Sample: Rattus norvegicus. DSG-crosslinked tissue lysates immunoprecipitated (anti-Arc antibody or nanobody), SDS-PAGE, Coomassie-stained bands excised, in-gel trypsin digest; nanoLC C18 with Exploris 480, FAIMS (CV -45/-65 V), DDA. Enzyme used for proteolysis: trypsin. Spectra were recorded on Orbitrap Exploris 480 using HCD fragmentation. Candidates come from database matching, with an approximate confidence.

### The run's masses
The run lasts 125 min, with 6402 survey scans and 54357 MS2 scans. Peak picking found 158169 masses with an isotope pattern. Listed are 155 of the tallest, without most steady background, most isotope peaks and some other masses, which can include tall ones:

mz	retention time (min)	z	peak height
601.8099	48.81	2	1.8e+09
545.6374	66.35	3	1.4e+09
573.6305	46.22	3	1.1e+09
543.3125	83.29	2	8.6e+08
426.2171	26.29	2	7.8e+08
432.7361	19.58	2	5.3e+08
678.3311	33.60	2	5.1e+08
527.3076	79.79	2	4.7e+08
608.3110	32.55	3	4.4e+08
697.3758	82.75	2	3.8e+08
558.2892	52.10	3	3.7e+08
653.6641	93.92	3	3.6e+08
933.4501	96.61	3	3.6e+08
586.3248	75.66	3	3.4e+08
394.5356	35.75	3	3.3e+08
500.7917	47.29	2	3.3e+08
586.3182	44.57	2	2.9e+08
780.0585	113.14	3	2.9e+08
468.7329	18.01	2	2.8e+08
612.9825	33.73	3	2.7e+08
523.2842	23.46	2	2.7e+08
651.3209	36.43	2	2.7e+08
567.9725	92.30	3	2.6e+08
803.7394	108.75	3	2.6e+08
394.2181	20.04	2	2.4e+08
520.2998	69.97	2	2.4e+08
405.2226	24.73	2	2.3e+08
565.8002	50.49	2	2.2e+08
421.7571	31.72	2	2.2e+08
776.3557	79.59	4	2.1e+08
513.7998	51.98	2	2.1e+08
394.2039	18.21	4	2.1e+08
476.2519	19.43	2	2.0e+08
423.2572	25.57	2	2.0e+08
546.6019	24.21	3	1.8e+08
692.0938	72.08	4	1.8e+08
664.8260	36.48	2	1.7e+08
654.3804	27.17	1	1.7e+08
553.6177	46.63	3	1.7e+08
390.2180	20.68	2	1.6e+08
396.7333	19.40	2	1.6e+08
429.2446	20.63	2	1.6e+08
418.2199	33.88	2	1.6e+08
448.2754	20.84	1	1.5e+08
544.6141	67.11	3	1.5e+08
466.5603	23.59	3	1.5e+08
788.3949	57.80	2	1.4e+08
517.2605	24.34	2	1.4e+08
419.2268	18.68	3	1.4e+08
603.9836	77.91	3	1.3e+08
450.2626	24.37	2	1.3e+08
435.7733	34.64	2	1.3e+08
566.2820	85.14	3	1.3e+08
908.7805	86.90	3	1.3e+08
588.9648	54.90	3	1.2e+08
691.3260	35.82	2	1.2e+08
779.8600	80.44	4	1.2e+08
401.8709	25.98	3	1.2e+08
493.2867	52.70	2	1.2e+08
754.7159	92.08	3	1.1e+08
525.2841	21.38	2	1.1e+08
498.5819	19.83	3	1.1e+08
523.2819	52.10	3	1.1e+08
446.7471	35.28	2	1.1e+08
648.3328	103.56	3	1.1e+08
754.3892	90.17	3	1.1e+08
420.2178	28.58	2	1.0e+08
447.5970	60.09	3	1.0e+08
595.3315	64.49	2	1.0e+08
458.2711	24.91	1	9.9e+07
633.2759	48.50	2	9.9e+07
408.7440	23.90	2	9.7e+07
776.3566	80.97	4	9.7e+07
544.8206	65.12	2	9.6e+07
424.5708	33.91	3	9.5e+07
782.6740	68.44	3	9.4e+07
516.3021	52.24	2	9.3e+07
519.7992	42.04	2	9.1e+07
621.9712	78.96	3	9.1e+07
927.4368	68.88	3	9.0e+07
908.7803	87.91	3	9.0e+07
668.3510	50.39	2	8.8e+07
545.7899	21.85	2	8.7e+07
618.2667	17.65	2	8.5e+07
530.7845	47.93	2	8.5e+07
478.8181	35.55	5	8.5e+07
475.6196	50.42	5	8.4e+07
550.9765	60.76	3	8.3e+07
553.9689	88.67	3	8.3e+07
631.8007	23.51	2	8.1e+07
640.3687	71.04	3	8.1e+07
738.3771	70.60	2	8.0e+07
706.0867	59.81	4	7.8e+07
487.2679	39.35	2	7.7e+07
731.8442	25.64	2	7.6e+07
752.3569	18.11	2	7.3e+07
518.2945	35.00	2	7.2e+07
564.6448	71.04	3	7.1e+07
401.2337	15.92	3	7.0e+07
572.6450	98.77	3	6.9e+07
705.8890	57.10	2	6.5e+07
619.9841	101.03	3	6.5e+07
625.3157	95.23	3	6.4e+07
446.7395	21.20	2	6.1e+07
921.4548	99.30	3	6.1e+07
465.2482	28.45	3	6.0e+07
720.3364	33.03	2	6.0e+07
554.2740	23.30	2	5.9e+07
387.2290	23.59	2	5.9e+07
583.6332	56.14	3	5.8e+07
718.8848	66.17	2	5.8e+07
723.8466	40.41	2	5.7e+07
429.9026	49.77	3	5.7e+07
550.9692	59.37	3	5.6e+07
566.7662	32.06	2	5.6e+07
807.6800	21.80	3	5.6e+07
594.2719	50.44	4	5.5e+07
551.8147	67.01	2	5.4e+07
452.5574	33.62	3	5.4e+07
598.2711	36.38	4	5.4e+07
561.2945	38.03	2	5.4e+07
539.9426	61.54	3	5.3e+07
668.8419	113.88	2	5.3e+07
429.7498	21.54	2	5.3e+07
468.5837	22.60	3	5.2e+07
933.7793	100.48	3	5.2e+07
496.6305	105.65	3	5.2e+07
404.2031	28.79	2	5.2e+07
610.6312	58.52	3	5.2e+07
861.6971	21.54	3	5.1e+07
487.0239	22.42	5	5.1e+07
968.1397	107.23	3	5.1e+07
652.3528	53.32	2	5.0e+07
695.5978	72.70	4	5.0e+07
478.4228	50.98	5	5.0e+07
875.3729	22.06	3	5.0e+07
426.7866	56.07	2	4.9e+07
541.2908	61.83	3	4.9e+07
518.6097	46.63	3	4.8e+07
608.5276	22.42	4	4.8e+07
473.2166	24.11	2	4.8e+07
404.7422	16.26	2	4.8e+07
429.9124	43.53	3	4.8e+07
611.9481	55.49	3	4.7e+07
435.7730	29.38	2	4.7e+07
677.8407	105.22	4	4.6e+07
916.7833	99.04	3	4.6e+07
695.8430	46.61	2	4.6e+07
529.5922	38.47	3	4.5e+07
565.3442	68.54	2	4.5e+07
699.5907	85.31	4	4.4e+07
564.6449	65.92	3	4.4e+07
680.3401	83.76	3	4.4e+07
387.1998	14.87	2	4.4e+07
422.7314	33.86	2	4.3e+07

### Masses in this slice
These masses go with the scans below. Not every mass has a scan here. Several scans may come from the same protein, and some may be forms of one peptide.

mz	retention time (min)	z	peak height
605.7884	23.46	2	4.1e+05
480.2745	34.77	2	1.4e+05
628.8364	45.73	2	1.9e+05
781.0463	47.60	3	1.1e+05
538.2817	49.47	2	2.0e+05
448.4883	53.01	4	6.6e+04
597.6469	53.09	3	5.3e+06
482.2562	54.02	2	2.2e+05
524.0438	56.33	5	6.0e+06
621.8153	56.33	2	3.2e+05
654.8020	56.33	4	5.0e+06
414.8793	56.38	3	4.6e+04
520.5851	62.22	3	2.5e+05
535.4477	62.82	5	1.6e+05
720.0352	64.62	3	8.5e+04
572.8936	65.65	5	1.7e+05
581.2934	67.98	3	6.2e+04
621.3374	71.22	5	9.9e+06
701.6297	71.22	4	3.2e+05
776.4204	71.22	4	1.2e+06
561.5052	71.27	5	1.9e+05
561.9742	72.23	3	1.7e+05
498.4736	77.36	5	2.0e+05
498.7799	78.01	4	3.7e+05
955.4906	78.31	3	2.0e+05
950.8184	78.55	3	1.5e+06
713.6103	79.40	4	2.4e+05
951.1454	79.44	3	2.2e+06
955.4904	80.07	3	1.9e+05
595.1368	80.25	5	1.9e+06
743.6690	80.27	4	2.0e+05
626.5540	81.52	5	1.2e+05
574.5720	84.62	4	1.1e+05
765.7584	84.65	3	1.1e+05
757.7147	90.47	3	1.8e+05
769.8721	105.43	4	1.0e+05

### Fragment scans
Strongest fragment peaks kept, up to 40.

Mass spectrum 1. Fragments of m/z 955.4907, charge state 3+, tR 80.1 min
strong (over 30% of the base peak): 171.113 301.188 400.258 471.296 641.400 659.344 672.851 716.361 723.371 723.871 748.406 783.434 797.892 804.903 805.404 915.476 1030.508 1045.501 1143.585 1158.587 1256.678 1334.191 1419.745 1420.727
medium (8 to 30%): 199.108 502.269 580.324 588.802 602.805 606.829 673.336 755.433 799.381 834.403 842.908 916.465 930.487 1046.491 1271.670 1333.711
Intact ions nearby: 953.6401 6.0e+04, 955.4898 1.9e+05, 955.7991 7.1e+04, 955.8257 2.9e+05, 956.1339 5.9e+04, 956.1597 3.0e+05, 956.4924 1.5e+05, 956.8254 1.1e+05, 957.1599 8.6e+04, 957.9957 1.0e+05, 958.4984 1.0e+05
Top hit: TPPQRPAPQGC(+71.04)LQYILDC(+57.02)NGIAVGPK
Confidence: 70%
Marked peaks: 301.188 y3, 400.258 y4, 471.296 y5, 641.400 y7, 755.433 y8, 915.476 y9, 1030.508 y10, 1143.585 y11, 1256.678 y12, 1419.745 y13, 199.108 b2, 580.324 b5, 748.406 b7, 602.805 b11++, 659.344 b12++, 723.371 b13++, 804.903 b14++, 171.113 a2, 723.871 b13++ M+1, 805.404 b14++ M+1

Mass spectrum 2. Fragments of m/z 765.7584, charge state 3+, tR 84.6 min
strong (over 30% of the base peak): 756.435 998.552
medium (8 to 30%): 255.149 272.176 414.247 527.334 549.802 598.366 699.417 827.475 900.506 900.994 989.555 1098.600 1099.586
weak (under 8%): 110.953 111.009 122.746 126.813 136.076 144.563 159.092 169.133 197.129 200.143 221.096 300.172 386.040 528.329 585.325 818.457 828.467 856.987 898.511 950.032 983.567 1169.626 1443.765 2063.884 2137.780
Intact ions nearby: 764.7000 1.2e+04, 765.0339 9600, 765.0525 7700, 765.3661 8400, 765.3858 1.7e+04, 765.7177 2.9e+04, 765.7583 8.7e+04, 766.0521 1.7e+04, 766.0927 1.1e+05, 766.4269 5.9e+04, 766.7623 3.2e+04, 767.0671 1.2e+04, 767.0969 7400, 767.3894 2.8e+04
Top hit: WLPVSLRPVYADAAGTALPAAR
Confidence: 99%
Marked peaks: 414.247 y4, 527.334 y5, 598.366 y6, 699.417 y7, 756.435 y8, 827.475 y9, 898.511 y10, 1443.765 y15, 856.987 y17++, 900.506 y18++, 950.032 y19++, 998.552 y20++, 300.172 b2, 989.555 y20-H2O++, 272.176 a2, 169.133 int. PV-CO, 197.129 int. PV, 136.076 imm(Y), 159.092 imm(W)

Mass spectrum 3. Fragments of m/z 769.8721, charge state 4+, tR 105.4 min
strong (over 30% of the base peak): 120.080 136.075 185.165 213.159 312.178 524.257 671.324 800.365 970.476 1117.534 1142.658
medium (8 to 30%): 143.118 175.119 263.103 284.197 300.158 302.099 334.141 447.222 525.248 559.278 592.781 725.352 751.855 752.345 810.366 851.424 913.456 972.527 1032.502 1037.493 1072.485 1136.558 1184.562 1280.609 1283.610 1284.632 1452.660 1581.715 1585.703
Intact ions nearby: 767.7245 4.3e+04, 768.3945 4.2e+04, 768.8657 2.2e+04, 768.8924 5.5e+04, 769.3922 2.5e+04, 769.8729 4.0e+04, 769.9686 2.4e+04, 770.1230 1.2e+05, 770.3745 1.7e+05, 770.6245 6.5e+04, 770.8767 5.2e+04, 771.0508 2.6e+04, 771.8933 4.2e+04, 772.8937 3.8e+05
Top hit: VLFDAVC(+57.02)NHLNLVEGDYFGLEFPDHR
Confidence: 99%
Marked peaks: 175.119 y1, 312.178 y2, 524.257 y4, 671.324 y5, 800.365 y6, 913.456 y7, 970.476 y8, 1117.534 y9, 559.278 y9++, 1280.609 y10, 1452.660 y12, 1581.715 y13, 1136.558 y19++, 213.159 b2, 1283.610 b11, 185.165 a2, 263.103 int. FD, 300.158 int. GLE, 302.099 int. EGD, 334.141 int. FDA, 447.222 int. LFDA, 120.080 imm(F), 136.075 imm(Y)

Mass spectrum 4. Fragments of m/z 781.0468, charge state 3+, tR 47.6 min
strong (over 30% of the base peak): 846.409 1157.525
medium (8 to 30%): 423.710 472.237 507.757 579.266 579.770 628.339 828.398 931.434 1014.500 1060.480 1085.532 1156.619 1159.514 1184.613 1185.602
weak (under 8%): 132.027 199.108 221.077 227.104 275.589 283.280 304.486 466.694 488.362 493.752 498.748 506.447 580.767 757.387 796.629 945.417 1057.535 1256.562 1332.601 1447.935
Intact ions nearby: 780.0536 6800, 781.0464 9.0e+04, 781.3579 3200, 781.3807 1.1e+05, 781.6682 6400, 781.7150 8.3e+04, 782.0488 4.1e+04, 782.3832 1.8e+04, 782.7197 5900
Top hit: RPVSGEYGPAAVPEC(+71.04)EPGLGER
Confidence: 40%
Marked peaks: 628.339 y6, 757.387 y7, 931.434 y8, 1060.480 y9, 1157.525 y10, 579.266 y10++, 846.409 b8, 423.710 b8++, 472.237 b9++, 1014.500 b10, 507.757 b10++, 1085.532 b11, 1184.613 b12, 828.398 b8-H2O, 498.748 b10-H2O++, 1156.619 a12, 199.108 int. PE-CO, 227.104 int. PE, 579.770 y10++ M+1

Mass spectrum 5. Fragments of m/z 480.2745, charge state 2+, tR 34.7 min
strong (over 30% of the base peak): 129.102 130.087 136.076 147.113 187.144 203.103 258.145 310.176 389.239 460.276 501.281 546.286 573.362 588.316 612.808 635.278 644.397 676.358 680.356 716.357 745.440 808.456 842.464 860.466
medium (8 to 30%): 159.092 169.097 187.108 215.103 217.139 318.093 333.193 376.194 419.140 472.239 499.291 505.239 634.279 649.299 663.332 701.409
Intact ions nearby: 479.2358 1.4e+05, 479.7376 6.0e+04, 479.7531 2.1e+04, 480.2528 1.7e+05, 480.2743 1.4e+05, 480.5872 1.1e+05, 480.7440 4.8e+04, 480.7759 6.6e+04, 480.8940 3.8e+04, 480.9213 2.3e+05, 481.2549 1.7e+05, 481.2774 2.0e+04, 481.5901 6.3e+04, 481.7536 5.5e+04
Top hit: VDTALALEK
Confidence: 99%
Marked peaks: 147.113 y1, 389.239 y3, 460.276 y4, 573.362 y5, 644.397 y6, 745.440 y7, 860.466 y8, 215.103 b2, 129.102 y1-H2O, 130.087 y1-NH3, 258.145 y2-H2O, 842.464 y8-H2O, 187.108 a2

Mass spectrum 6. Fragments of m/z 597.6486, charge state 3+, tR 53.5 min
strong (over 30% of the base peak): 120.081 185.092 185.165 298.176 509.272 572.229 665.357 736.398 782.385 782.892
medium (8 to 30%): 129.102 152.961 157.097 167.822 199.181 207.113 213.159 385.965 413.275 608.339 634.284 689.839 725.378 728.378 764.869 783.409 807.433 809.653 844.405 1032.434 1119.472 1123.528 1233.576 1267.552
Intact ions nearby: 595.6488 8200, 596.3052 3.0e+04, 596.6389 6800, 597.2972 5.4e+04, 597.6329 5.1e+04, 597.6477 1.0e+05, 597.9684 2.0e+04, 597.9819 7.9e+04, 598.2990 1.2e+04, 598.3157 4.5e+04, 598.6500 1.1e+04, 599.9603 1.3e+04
Top hit: LVVTPASSGGDAAGVSFQK
Confidence: 90%
Marked peaks: 509.272 y4, 608.339 y5, 665.357 y6, 736.398 y7, 807.433 y8, 1123.528 y12, 689.839 y15++, 213.159 b2, 413.275 b4, 129.102 y1-H2O, 185.165 a2, 157.097 int. GV, 298.176 int. VTP, 120.081 imm(F)

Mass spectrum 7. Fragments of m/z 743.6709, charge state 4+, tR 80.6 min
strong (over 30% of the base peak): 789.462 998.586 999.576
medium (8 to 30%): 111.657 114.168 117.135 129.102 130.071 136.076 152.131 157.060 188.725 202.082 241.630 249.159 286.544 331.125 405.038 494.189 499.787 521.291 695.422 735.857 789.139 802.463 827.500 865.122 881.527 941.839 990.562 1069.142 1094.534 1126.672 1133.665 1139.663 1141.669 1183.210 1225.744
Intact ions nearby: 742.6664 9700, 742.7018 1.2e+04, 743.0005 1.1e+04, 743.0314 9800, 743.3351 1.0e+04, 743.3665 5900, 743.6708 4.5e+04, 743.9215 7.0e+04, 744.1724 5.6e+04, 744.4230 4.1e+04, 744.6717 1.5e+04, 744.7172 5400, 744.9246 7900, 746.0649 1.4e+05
Top hit: NSEYLVENALHLHLIVKPVYHTLIR
Confidence: 90%
Marked peaks: 802.463 y6, 998.586 y8, 499.787 y8++, 1126.672 y9, 1225.744 y10, 1069.142 y18++, 1133.665 y19++, 1183.210 y20++, 789.139 y20+++, 202.082 b2, 331.125 b3, 494.189 b4, 136.076 imm(Y)

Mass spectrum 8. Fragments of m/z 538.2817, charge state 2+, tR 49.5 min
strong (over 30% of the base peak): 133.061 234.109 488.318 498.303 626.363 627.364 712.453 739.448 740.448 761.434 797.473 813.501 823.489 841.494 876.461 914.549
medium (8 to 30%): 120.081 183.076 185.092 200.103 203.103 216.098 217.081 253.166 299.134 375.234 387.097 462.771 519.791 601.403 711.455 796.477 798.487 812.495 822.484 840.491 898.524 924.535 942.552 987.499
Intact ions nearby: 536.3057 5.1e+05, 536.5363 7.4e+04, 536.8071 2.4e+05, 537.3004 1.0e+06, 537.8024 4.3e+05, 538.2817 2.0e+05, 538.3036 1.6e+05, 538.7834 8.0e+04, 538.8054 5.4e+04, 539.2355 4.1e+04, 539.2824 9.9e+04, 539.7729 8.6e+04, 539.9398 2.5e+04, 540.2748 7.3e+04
Top hit: AQDC(+57.02)ILSLR
Confidence: 99%
Marked peaks: 375.234 y3, 488.318 y4, 601.403 y5, 761.434 y6, 876.461 y7, 200.103 b2, 987.499 y8-NH3, 183.076 b2-NH3

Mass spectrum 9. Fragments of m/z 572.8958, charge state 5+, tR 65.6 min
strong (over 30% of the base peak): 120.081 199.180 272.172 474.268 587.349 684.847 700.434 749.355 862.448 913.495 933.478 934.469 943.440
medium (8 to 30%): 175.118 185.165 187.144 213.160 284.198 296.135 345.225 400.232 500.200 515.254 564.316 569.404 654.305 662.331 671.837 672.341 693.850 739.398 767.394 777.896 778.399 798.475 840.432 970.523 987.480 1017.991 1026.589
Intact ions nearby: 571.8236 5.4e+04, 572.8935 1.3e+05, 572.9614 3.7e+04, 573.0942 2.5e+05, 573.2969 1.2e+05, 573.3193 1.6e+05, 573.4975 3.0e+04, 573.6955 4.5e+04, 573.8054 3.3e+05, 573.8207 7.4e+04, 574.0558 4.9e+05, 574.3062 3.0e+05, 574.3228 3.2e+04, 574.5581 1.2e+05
Top hit: IVEFHHSHIGQTPAESDFQLLEVAR
Confidence: 90%
Marked peaks: 175.118 y1, 345.225 y3, 474.268 y4, 587.349 y5, 700.434 y6, 840.432 y22+++, 213.160 b2, 987.480 b8, 693.850 b12++, 777.896 b14++, 943.440 b17++, 684.847 b12-H2O++, 185.165 a2, 500.200 int. PAESD, 120.081 imm(F), 778.399 b14++ M+1

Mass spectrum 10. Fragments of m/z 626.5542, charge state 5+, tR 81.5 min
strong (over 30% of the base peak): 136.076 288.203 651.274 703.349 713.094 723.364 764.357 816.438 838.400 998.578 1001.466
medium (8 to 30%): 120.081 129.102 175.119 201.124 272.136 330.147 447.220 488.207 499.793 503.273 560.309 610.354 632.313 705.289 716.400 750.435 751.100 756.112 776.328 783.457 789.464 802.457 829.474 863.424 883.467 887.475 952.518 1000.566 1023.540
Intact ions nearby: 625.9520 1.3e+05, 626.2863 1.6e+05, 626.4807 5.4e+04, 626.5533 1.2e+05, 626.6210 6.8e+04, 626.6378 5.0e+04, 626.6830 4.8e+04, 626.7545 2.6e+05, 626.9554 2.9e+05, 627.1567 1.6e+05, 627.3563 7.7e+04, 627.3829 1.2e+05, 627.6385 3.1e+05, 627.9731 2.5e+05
Against scan 7, the neutral mass is about 157.08 Da heavier. Shared peaks include that scan's y6, y8 and y8++. Shifted by that mass: scan 7's b3 to 488.207 (b4 here), b4 to 651.274 (b5 here).
Top hit: RN(+0.98)SEYLVENALHLHLIVKPVYHTLIR
Confidence: 90%
Marked peaks: 175.119 y1, 288.203 y2, 802.457 y6, 998.578 y8, 499.793 y8++, 713.094 y18+++, 756.112 y19+++, 272.136 b2, 488.207 b4, 651.274 b5, 764.357 b6, 863.424 b7, 136.076 imm(Y)

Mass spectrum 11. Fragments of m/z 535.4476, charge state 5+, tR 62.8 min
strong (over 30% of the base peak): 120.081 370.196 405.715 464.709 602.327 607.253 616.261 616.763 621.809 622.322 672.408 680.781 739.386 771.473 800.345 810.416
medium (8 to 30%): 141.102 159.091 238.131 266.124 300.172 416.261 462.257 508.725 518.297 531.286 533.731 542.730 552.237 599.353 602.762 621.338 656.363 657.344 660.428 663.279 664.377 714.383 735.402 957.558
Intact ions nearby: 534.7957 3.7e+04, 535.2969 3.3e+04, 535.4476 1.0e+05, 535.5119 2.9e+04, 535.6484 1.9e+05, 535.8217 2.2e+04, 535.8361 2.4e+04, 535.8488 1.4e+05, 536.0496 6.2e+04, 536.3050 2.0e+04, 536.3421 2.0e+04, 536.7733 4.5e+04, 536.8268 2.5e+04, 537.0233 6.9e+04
Top hit: (+57.02)-HAYSFHQSSEEAGDFLAHADLQR
Confidence: 50%
Other possibilities: H(+57.02)AYSFHQSSEEAGDFLAHADLQR - 25%
The site of the modification is ambiguous.
Marked peaks for the leading candidate: 416.261 y3, 531.286 y4, 602.327 y5, 739.386 y6, 370.196 y6++, 810.416 y7, 405.715 y7++, 462.257 y8++, 621.809 y11++, 657.344 y12++, 266.124 b2, 663.279 b5, 800.345 b6, 464.709 b7++, 616.261 b10++, 680.781 b11++, 542.730 b9-H2O++, 607.253 b10-H2O++, 238.131 a2, 120.081 imm(F), 616.763 b10++ M+1

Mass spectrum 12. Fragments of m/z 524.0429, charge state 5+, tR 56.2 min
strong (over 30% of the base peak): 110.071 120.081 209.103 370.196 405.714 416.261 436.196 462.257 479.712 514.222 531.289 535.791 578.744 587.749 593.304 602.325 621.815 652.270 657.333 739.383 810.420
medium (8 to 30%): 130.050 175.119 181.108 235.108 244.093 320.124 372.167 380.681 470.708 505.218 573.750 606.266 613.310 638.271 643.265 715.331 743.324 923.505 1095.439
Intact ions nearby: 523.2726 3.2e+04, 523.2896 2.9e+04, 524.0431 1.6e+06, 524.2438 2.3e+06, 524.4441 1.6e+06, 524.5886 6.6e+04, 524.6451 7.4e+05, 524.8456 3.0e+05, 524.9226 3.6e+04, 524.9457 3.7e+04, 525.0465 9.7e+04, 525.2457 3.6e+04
Top hit: HAYSFHQSSEEAGDFLAHADLQR
Confidence: 99%
Marked peaks: 175.119 y1, 416.261 y3, 531.289 y4, 602.325 y5, 739.383 y6, 370.196 y6++, 810.420 y7, 405.714 y7++, 923.505 y8, 462.257 y8++, 535.791 y9++, 593.304 y10++, 621.815 y11++, 657.333 y12++, 209.103 b2, 372.167 b3, 606.266 b5, 743.324 b6, 436.196 b7++, 479.712 b8++, 587.749 b10++, 652.270 b11++, 470.708 b8-H2O++, 514.222 b9-H2O++, 578.744 b10-H2O++, 643.265 b11-H2O++, 181.108 a2, 715.331 a6, 235.108 int. AY, 244.093 int. AGD, 320.124 int. GDF, 110.071 imm(H), 120.081 imm(F)

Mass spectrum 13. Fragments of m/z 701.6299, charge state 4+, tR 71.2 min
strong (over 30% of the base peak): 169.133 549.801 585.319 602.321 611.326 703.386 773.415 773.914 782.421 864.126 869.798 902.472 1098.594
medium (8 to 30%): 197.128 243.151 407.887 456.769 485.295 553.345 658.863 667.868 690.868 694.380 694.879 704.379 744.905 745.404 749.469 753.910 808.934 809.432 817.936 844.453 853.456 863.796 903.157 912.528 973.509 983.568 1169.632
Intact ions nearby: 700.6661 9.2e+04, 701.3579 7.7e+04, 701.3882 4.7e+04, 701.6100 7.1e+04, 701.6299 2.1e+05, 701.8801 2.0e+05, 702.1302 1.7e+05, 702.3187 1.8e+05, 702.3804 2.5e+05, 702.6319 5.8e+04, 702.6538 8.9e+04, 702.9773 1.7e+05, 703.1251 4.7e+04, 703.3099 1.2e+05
Top hit: PVSLRPVYADAAGTALPAARPEDGRPR
Confidence: 99%
Marked peaks: 485.295 y4, 243.151 y4++, 611.326 y11++, 407.887 y11+++, 667.868 y12++, 703.386 y13++, 753.910 y14++, 782.421 y15++, 817.936 y16++, 853.456 y17++, 869.798 y25+++, 197.128 b2, 553.345 b5, 749.469 b7, 912.528 b8, 456.769 b8++, 983.568 b9, 1098.594 b10, 549.801 b10++, 1169.632 b11, 585.319 b11++, 602.321 y11-H2O++, 658.863 y12-H2O++, 694.380 y13-H2O++, 694.879 y13-NH3++, 744.905 y14-H2O++, 745.404 y14-NH3++, 773.415 y15-H2O++, 773.914 y15-NH3++, 808.934 y16-H2O++, 809.432 y16-NH3++, 844.453 y17-H2O++, 690.868 b14-H2O++, 169.133 a2

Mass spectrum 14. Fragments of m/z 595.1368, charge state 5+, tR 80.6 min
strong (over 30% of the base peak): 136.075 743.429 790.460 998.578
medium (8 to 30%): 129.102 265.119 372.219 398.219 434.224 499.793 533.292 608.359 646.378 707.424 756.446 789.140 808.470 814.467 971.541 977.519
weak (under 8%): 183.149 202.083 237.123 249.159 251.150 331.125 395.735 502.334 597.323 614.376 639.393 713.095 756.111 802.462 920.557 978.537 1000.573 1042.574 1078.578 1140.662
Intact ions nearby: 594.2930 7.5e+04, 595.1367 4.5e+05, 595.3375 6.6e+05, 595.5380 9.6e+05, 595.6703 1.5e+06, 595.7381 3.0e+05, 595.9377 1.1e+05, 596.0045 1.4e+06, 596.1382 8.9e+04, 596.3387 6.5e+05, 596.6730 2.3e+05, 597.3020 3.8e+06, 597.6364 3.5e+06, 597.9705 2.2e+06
Same neutral mass as scan 7, at another charge and at about the same time. Recurring here: scan 7's b2, b3, y6, y8, y8++ and y20+++.
Top hit: NSEYLVENALHLHLIVKPVYHTLIR
Confidence: 90%
Marked peaks: 502.334 y4, 639.393 y5, 802.462 y6, 998.578 y8, 499.793 y8++, 713.095 y18+++, 756.111 y19+++, 789.140 y20+++, 202.083 b2, 331.125 b3, 978.537 b17-H2O++, 136.075 imm(Y), 756.446 y19+++ M+1
Further peaks fit a co-eluting peptide: IHFPLVTYAPIVSAEK (3+, m/z 595.67): 251.150 b2, 398.219 b3, 434.224 y4, 533.292 y5, 608.359 b5, 646.378 y6, 707.424 b6, 743.429 y7, 808.470 b7, 814.467 y8, 971.541 b8, 1042.574 b9, 1078.578 y10

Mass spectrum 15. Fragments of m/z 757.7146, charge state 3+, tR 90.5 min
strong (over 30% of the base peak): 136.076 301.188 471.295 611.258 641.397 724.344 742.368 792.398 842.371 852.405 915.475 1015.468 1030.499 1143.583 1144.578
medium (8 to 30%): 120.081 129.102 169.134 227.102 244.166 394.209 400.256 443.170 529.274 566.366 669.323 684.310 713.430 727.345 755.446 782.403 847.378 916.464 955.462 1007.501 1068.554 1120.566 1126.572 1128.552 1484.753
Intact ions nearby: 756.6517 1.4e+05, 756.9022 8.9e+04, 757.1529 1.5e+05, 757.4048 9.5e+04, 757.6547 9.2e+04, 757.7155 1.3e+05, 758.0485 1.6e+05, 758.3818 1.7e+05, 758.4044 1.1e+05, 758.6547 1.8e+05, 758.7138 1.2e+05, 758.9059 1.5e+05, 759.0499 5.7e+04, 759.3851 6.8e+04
Top hit: PAPQGC(+57.02)LQYILDC(+57.02)NGIAVGPK
Confidence: 99%
Marked peaks: 244.166 y2, 301.188 y3, 400.256 y4, 471.295 y5, 641.397 y7, 755.446 y8, 915.475 y9, 1030.499 y10, 1143.583 y11, 394.209 b4, 611.258 b6, 724.344 b7, 852.405 b8, 1015.468 b9, 1128.552 b10, 129.102 y1-H2O, 443.170 int. PQGC(+57.02), 684.310 int. PQGC(+57.02)LQ, 136.076 imm(Y), 1144.578 y11 M+1

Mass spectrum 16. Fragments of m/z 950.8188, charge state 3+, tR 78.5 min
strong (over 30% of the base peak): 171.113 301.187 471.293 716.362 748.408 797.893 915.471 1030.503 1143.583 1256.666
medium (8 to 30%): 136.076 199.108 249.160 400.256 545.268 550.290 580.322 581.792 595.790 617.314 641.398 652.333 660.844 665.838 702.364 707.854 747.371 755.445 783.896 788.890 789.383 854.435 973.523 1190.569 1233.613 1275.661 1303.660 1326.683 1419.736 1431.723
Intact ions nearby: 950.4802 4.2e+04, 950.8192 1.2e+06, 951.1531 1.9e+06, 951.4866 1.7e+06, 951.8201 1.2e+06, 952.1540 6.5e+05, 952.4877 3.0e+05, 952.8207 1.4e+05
Against scan 15, the neutral mass is about 579.31 Da heavier. The peaks in common include that scan's y3, y4, y5, y7, y8, y9, y10 and y11. Shifted by that mass: scan 15's b4 to 973.523 (b9 here), b6 to 1190.569 (b11 here), b7 to 1303.660 (b12 here), b8 to 1431.723 (b13 here).
Top hit: TPPQRPAPQGC(+57.02)LQYILDC(+57.02)NGIAVGPK
Confidence: 99%
Marked peaks: 301.187 y3, 400.256 y4, 471.293 y5, 641.398 y7, 755.445 y8, 915.471 y9, 1030.503 y10, 1143.583 y11, 1256.666 y12, 1419.736 y13, 1326.683 y24++, 199.108 b2, 580.322 b5, 748.408 b7, 973.523 b9, 1190.569 b11, 595.790 b11++, 1303.660 b12, 652.333 b12++, 1431.723 b13, 716.362 b13++, 797.893 b14++, 854.435 b15++, 707.854 b13-NH3++, 788.890 b14-H2O++, 789.383 b14-NH3++, 171.113 a2, 1275.661 a12, 136.076 imm(Y)

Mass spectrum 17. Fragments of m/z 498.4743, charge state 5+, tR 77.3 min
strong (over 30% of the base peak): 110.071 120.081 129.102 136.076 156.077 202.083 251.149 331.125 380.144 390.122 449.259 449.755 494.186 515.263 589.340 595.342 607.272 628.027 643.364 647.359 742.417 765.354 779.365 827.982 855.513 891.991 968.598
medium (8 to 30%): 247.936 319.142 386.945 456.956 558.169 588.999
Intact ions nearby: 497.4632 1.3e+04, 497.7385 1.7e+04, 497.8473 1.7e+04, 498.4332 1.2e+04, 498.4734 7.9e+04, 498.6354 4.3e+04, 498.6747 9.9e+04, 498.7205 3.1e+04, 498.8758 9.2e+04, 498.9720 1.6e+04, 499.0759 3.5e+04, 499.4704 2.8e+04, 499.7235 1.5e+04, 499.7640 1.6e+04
Relative to scan 14, the neutral mass is about 483.31 Da lighter. Recurring here: scan 14's b2 and b3. Moved by the same mass, divided by the ion's charge: that scan's y5 to 156.077 (y1 here), y6 to 319.142 (y2 here), y8 to 515.263 (y4 here), y20+++ to 628.027 (y16+++ here).
Top hit: NSEYLVENALHLHLIVKPVYH
Confidence: 99%
Marked peaks: 156.077 y1, 319.142 y2, 515.263 y4, 643.364 y5, 742.417 y6, 855.513 y7, 968.598 y8, 891.991 y15++, 628.027 y16+++, 202.083 b2, 331.125 b3, 494.186 b4, 607.272 b5, 251.149 int. LH, 380.144 int. SEY, 110.071 imm(H), 136.076 imm(Y)

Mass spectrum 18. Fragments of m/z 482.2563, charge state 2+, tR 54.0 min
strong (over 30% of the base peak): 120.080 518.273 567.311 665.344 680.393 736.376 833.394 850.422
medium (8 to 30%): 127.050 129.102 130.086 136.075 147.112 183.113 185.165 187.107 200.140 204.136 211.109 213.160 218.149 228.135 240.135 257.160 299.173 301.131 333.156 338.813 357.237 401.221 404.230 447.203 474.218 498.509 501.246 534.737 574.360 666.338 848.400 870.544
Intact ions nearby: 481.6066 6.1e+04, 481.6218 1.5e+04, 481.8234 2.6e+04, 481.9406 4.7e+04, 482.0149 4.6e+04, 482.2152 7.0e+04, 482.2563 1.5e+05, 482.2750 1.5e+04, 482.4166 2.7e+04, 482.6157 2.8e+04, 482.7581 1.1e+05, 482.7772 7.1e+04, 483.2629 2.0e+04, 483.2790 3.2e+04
Top hit: INAFNWAK
Confidence: 99%
Marked peaks: 147.112 y1, 218.149 y2, 404.230 y3, 518.273 y4, 665.344 y5, 736.376 y6, 850.422 y7, 228.135 b2, 299.173 b3, 129.102 y1-H2O, 130.086 y1-NH3, 501.246 y4-NH3, 833.394 y7-NH3, 211.109 b2-NH3, 200.140 a2, 301.131 int. NW, 333.156 int. NAF, 447.203 int. NAFN, 120.080 imm(F)

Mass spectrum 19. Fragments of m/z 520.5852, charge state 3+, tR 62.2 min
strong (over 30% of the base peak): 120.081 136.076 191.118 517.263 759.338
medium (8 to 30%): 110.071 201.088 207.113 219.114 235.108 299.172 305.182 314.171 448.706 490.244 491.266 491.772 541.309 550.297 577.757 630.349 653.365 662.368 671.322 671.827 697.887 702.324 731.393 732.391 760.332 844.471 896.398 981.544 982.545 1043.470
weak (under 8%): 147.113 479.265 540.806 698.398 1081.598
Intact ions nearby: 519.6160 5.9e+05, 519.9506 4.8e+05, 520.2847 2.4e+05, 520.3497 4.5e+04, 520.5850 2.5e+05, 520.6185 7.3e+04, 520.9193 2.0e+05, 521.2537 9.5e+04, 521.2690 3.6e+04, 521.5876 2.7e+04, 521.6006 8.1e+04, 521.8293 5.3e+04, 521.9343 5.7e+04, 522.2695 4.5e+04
Top hit: AFAVQFHGPDWER
Confidence: 99%
Marked peaks: 490.244 y3, 702.324 y5, 759.338 y6, 896.398 y7, 448.706 y7++, 1043.470 y8, 671.322 y11++, 219.114 b2, 577.757 y9-NH3++, 191.118 a2, 299.172 int. AVQ, 110.071 imm(H), 120.081 imm(F), 671.827 y11++ M+1

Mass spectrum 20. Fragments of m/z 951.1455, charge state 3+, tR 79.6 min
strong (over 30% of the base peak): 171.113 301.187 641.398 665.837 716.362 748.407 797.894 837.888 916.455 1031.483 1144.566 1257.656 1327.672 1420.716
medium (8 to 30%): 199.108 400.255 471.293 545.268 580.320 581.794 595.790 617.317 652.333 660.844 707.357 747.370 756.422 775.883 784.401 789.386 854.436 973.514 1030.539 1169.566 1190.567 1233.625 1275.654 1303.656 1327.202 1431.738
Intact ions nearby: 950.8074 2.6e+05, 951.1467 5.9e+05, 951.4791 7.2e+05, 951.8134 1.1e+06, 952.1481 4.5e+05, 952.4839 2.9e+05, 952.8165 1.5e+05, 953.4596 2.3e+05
Against scan 16, this peptide measures about 0.98 Da heavier. Recurring here: scan 16's b12++, b13++, b14++, b15++, y3, y4, y5 and y7. Shifted by that mass: scan 16's y8 to 756.422, y9 to 916.455, y10 to 1031.483, y11 to 1144.566, y12 to 1257.656.
Top hit: TPPQRPAPQGC(+57.02)LQYILDC(+57.02)N(+0.98)GIAVGPK
Confidence: 99%
Marked peaks: 301.187 y3, 400.255 y4, 471.293 y5, 641.398 y7, 756.422 y8, 916.455 y9, 1031.483 y10, 1144.566 y11, 1257.656 y12, 1420.716 y13, 199.108 b2, 580.320 b5, 748.407 b7, 973.514 b9, 1030.539 b10, 1190.567 b11, 595.790 b11++, 1303.656 b12, 652.333 b12++, 716.362 b13++, 797.894 b14++, 854.436 b15++, 707.357 b13-H2O++, 789.386 b14-NH3++, 171.113 a2, 1275.654 a12

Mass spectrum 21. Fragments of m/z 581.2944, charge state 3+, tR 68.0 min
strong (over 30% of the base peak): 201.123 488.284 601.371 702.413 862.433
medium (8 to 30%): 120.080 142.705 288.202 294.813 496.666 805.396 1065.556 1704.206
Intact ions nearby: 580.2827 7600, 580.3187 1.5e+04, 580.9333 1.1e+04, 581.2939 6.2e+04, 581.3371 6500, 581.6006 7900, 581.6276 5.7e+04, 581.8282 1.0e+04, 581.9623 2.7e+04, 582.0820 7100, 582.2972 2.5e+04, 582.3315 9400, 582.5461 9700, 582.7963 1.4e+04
Top hit: EVPHVGGFGC(+57.02)TLAELR
Confidence: 90%
Marked peaks: 288.202 y2, 488.284 y4, 601.371 y5, 702.413 y6, 862.433 y7, 805.396 b8-H2O, 201.123 a2, 120.080 imm(F)

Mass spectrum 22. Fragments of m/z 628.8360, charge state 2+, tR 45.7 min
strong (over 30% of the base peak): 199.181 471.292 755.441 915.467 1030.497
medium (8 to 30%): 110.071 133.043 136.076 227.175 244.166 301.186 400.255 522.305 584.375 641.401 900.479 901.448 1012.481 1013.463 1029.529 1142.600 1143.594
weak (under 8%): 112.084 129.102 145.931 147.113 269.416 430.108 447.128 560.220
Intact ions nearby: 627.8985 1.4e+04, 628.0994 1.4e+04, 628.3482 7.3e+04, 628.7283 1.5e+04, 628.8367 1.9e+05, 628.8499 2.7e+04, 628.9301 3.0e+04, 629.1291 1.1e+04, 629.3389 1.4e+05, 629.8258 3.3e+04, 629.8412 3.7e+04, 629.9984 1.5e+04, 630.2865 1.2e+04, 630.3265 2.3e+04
Compared with scan 15, the neutral mass is about 1014.46 Da lighter. The peaks in common include scan 15's y2, y3, y4, y5, y7, y8, y9 and y10.
Top hit: ILDC(+57.02)NGIAVGPK
Confidence: 99%
Marked peaks: 147.113 y1, 244.166 y2, 301.186 y3, 400.255 y4, 471.292 y5, 584.375 y6, 641.401 y7, 755.441 y8, 915.467 y9, 1030.497 y10, 227.175 b2, 129.102 y1-H2O, 1012.481 y10-H2O, 1013.463 y10-NH3, 199.181 a2, 447.128 int. DC(+57.02)NG, 133.043 imm(C(cam))

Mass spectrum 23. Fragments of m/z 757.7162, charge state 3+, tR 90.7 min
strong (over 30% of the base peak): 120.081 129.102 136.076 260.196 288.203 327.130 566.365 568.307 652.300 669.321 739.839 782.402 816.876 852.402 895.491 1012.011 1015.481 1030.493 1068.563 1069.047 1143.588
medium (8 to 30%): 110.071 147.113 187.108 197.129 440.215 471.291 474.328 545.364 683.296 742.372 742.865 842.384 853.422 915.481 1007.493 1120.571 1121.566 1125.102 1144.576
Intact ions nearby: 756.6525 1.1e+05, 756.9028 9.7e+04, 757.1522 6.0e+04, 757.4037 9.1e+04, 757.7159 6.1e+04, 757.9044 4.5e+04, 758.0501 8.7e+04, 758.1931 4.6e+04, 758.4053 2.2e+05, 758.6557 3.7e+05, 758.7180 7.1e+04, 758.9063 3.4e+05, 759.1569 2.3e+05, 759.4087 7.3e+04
Same precursor as scan 15 and at about the same time. The peaks in common include that scan's b8, b9, y5, y9, y10 and y11.
Top hit: PAPQGC(+57.02)LQYILDC(+57.02)NGIAVGPK
Confidence: 90%
Marked peaks: 147.113 y1, 471.291 y5, 915.481 y9, 1030.493 y10, 1143.588 y11, 852.402 b8, 1015.481 b9, 129.102 y1-H2O, 136.076 imm(Y)

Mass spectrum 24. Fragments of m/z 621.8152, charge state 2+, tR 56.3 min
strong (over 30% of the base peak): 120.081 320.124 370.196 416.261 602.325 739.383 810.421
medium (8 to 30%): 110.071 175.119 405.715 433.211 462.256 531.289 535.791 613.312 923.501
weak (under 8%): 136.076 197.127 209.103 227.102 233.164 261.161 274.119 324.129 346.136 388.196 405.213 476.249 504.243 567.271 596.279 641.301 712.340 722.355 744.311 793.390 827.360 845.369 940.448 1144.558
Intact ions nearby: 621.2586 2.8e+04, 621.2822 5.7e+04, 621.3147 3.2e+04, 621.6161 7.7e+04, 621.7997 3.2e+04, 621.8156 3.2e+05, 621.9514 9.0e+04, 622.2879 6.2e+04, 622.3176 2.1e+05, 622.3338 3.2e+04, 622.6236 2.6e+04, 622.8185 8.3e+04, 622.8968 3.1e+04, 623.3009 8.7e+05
Relative to scan 12, this peptide measures about 1373.56 Da lighter. The two peak together, so the shorter may have broken off the longer in the ion source. The peaks in common include that scan's y5, y6, y6++, y7, y7++, y8, y8++ and y9++.
Top hit: GDFLAHADLQR
Confidence: 99%
Marked peaks: 175.119 y1, 416.261 y3, 531.289 y4, 602.325 y5, 739.383 y6, 370.196 y6++, 810.421 y7, 405.715 y7++, 923.501 y8, 462.256 y8++, 535.791 y9++, 320.124 b3, 433.211 b4, 504.243 b5, 641.301 b6, 712.340 b7, 827.360 b8, 940.448 b9, 722.355 y6-NH3, 793.390 y7-NH3, 405.213 a4, 476.249 a5, 613.312 a6, 209.103 int. AH, 233.164 int. FL-CO, 261.161 int. FL, 324.129 int. HAD, 110.071 imm(H), 120.081 imm(F)

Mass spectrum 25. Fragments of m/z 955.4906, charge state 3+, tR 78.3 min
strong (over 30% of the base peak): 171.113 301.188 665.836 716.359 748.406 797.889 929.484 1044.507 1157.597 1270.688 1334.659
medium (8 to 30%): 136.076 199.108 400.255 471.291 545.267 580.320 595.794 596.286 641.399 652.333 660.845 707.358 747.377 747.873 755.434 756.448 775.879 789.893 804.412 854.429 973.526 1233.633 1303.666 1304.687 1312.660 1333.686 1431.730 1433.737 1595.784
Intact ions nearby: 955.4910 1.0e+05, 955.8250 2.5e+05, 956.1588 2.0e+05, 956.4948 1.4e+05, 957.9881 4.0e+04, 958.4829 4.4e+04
Against scan 16, the neutral mass is about 14.02 Da heavier. The peaks in common include that scan's b13++, b14++, b15++, y3, y4, y5, y7 and y8. Shifted by that mass: scan 16's y9 to 929.484, y10 to 1044.507, y11 to 1157.597, y12 to 1270.688, y13 to 1433.737.
Top hit: TPPQRPAPQGC(+57.02)LQYILDC(+71.04)NGIAVGPK
Confidence: 90%
Marked peaks: 301.188 y3, 400.255 y4, 471.291 y5, 641.399 y7, 755.434 y8, 929.484 y9, 1044.507 y10, 1157.597 y11, 1270.688 y12, 1433.737 y13, 1333.686 y24++, 199.108 b2, 580.320 b5, 748.406 b7, 973.526 b9, 595.794 b11++, 1303.666 b12, 652.333 b12++, 1431.730 b13, 716.359 b13++, 797.889 b14++, 854.429 b15++, 707.358 b13-H2O++, 171.113 a2, 136.076 imm(Y)

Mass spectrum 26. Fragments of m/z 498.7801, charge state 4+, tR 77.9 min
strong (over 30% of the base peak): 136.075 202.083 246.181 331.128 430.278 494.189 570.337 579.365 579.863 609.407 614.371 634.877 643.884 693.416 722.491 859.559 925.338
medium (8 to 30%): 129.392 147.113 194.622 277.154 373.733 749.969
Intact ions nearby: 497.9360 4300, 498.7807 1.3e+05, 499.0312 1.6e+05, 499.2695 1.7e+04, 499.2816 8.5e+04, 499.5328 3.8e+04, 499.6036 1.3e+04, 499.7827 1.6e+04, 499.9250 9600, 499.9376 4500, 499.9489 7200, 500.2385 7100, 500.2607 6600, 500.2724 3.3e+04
Relative to scan 17, the neutral mass is about 496.24 Da lighter. Shared peaks include scan 17's b2, b3 and b4. Moved by the same mass, divided by the ion's charge: that scan's y6 to 246.181 (y2 here), y15++ to 643.884 (y11++ here).
Top hit: NSEYLVENALHLHLIVK
Confidence: 99%
Marked peaks: 147.113 y1, 246.181 y2, 609.407 y5, 722.491 y6, 859.559 y7, 430.278 y7++, 579.365 y10++, 643.884 y11++, 693.416 y12++, 749.969 y13++, 202.083 b2, 331.128 b3, 494.189 b4, 634.877 y11-H2O++, 277.154 int. YL, 136.075 imm(Y), 579.863 y10++ M+1

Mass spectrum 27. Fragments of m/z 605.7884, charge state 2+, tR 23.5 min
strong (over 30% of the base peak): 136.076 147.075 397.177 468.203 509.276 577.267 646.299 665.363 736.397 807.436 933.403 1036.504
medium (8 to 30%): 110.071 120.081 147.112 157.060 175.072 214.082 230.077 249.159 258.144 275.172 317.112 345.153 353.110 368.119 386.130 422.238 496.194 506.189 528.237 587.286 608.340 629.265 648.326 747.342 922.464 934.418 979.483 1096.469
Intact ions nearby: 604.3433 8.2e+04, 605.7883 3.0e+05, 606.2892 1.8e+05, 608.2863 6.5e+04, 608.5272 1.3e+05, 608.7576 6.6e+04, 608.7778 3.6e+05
Compared with scan 6, this peptide measures about 580.36 Da lighter. Shared peaks include that scan's y4, y5, y6, y7 and y8.
Top hit: SSGGDAAGVSFQK
Confidence: 99%
Marked peaks: 147.112 y1, 275.172 y2, 422.238 y3, 509.276 y4, 608.340 y5, 665.363 y6, 736.397 y7, 807.436 y8, 922.464 y9, 979.483 y10, 1036.504 y11, 175.072 b2, 258.144 y2-NH3, 648.326 y6-NH3, 157.060 b2-H2O, 214.082 b3-H2O, 386.130 b5-H2O, 147.075 a2, 230.077 int. GGD, 120.081 imm(F)

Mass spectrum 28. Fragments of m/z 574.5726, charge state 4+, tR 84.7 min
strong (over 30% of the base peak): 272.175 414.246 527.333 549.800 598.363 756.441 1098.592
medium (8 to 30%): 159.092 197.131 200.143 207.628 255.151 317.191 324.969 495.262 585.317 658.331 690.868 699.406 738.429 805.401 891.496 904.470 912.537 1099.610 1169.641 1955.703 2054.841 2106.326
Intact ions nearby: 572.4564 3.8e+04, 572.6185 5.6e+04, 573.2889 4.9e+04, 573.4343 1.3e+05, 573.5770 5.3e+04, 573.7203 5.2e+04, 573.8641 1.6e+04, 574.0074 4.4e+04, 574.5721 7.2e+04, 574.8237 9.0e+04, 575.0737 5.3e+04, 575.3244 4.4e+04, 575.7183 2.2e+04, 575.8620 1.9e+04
Same neutral mass as scan 2, in a different charge state and at about the same time. The peaks in common include scan 2's y4, y5, y6, y7 and y8.
Top hit: WLPVSLRPVYADAAGTALPAAR
Confidence: 90%
Marked peaks: 317.191 y3, 414.246 y4, 207.628 y4++, 527.333 y5, 598.363 y6, 699.406 y7, 756.441 y8, 738.429 y8-H2O, 891.496 y18-H2O++, 690.868 b12-NH3++, 272.175 a2, 159.092 imm(W)

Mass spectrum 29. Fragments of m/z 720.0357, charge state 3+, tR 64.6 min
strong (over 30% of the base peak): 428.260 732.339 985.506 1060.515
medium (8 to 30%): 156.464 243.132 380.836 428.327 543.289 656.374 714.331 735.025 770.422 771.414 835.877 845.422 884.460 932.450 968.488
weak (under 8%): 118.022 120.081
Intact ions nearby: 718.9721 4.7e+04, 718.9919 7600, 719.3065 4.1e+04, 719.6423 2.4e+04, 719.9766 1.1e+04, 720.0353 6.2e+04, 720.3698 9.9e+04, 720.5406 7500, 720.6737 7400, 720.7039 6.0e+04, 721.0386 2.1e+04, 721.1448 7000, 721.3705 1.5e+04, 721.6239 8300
Top hit: KAC(+57.02)AD(+14.02)ATLSQITNNIDPVGR
Confidence: 50%
Other possibilities: K(+14.02)AC(+57.02)ADATLSQITNNIDPVGR - 35%
The site of the modification is ambiguous.
Marked peaks for the leading candidate: 428.260 y4, 543.289 y5, 656.374 y6, 770.422 y7, 884.460 y8, 985.506 y9, 732.339 b7, 845.422 b8, 932.450 b9, 1060.515 b10, 968.488 y9-NH3, 714.331 b7-H2O

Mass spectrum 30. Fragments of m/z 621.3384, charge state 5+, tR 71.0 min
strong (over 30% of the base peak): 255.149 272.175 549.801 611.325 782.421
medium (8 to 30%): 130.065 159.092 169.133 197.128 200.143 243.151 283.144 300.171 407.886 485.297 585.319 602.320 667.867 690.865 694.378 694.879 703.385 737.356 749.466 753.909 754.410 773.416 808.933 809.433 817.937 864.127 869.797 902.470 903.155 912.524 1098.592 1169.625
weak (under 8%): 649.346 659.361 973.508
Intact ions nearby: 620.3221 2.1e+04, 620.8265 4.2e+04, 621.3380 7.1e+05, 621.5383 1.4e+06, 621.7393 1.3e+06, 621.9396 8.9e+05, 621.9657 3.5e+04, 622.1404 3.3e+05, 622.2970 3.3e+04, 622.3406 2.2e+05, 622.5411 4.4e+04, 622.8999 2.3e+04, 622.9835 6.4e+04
Against scan 13, the neutral mass is about 299.17 Da heavier. The two peak together, so the shorter may have broken off the longer in the ion source. Shared peaks include scan 13's y11++, y11+++, y12++, y13++, y14++, y15++, y16++ and y25+++.
Top hit: WLPVSLRPVYADAAGTALPAARPEDGRPR
Confidence: 90%
Marked peaks: 485.297 y4, 243.151 y4++, 611.325 y11++, 407.886 y11+++, 667.867 y12++, 703.385 y13++, 753.909 y14++, 782.421 y15++, 817.937 y16++, 869.797 y25+++, 300.171 b2, 602.320 y11-H2O++, 659.361 y12-NH3++, 694.378 y13-H2O++, 694.879 y13-NH3++, 773.416 y15-H2O++, 808.933 y16-H2O++, 809.433 y16-NH3++, 690.865 b12-NH3++, 169.133 int. PV-CO, 197.128 int. PV, 159.092 imm(W), 754.410 y14++ M+1

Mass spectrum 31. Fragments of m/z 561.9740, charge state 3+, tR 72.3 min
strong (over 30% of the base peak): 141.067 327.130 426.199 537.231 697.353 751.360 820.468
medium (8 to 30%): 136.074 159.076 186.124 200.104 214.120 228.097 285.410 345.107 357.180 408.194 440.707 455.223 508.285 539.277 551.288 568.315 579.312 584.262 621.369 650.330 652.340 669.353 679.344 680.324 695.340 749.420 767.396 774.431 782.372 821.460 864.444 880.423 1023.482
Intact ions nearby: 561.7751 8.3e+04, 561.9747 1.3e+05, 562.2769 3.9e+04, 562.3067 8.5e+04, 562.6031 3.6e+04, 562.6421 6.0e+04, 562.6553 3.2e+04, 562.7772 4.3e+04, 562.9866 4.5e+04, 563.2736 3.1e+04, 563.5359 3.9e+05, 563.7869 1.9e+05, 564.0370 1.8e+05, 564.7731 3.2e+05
Top hit: LGTHVLQALGDGDFIK
Confidence: 90%
Marked peaks: 579.312 y5, 751.360 y7, 864.444 y8, 508.285 b5, 621.369 b6, 749.420 b7, 820.468 b8

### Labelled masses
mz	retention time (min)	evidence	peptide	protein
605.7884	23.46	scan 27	SSGGDAAGVSFQK	Btbd17
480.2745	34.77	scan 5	VDTALALEK	Shd
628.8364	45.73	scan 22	ILDC(+57.02)NGIAVGPK	Syn2
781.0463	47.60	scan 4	RPVSGEYGPAAVPEC(+71.04)EPGLGER (only a guess)	Fam169a, if the peptide is right
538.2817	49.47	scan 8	AQDC(+57.02)ILSLR	Shd
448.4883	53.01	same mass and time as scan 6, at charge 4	LVVTPASSGGDAAGVSFQK	Btbd17
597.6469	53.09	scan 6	LVVTPASSGGDAAGVSFQK	Btbd17
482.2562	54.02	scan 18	INAFNWAK	Farp1
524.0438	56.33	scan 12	HAYSFHQSSEEAGDFLAHADLQR	Btbd17
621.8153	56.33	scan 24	GDFLAHADLQR	Btbd17
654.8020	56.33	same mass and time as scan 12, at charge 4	HAYSFHQSSEEAGDFLAHADLQR	Btbd17
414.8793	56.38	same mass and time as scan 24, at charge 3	GDFLAHADLQR	Btbd17
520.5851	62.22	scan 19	AFAVQFHGPDWER	Shd
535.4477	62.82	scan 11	(+57.02)-HAYSFHQSSEEAGDFLAHADLQR (uncertain)	Btbd17, if the peptide is right
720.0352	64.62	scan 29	KAC(+57.02)AD(+14.02)ATLSQITNNIDPVGR (site uncertain)	Gnb1
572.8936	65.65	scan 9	IVEFHHSHIGQTPAESDFQLLEVAR	Farp1
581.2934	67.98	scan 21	EVPHVGGFGC(+57.02)TLAELR	Atp2b3
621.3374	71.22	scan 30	WLPVSLRPVYADAAGTALPAARPEDGRPR	Btbd17
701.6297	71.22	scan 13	PVSLRPVYADAAGTALPAARPEDGRPR	Btbd17
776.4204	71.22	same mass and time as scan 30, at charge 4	WLPVSLRPVYADAAGTALPAARPEDGRPR	Btbd17
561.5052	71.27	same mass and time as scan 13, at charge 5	PVSLRPVYADAAGTALPAARPEDGRPR	Btbd17
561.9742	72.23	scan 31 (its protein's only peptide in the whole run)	LGTHVLQALGDGDFIK	Pck2 (rests on one peptide)
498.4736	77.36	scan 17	NSEYLVENALHLHLIVKPVYH	Btbd17
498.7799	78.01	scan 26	NSEYLVENALHLHLIVK	Btbd17
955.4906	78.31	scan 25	TPPQRPAPQGC(+57.02)LQYILDC(+71.04)NGIAVGPK	Syn2
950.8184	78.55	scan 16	TPPQRPAPQGC(+57.02)LQYILDC(+57.02)NGIAVGPK	Syn2
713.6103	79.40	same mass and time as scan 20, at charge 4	TPPQRPAPQGC(+57.02)LQYILDC(+57.02)N(+0.98)GIAVGPK	Syn2
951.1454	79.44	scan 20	TPPQRPAPQGC(+57.02)LQYILDC(+57.02)N(+0.98)GIAVGPK	Syn2
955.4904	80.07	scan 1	TPPQRPAPQGC(+71.04)LQYILDC(+57.02)NGIAVGPK (uncertain)	Syn2, if the peptide is right
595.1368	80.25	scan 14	NSEYLVENALHLHLIVKPVYHTLIR	Btbd17
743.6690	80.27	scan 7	NSEYLVENALHLHLIVKPVYHTLIR	Btbd17
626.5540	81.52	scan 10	RN(+0.98)SEYLVENALHLHLIVKPVYHTLIR	Btbd17
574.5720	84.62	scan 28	WLPVSLRPVYADAAGTALPAAR	Btbd17
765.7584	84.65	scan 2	WLPVSLRPVYADAAGTALPAAR	Btbd17
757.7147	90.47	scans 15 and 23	PAPQGC(+57.02)LQYILDC(+57.02)NGIAVGPK	Syn2
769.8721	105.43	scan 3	VLFDAVC(+57.02)NHLNLVEGDYFGLEFPDHR	Farp1

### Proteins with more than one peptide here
- Scans 2, 6, 7, 10, 12, 13, 14, 17, 24, 26, 27, 28 and 30: 11 peptides of BTB/POZ domain-containing protein 17 (Btbd17, A6HKJ0). These scans cover residues 393-440 and 456-504 of its 507 residues. Scan 11 may belong here too.
- Scans 3, 9 and 18: 3 peptides of FERM, ARHGEF and pleckstrin domain-containing protein 1 (Farp1, F1LYQ8). These scans cover residues 64-89, 196-220 and 258-265 of its 1049 residues.
- Scans 5, 8 and 19: 3 peptides of SH2 domain-containing adapter protein D (Shd, A0A8I6ACG0). These scans cover residues 185-197, 214-222 and 256-264 of its 343 residues.
- Scans 15, 16, 20, 22, 23 and 25: 3 peptides of Synapsin-2 (Syn2, A6IKY0). These scans cover residues 449-474 of its 479 residues. Scan 1 may belong here too.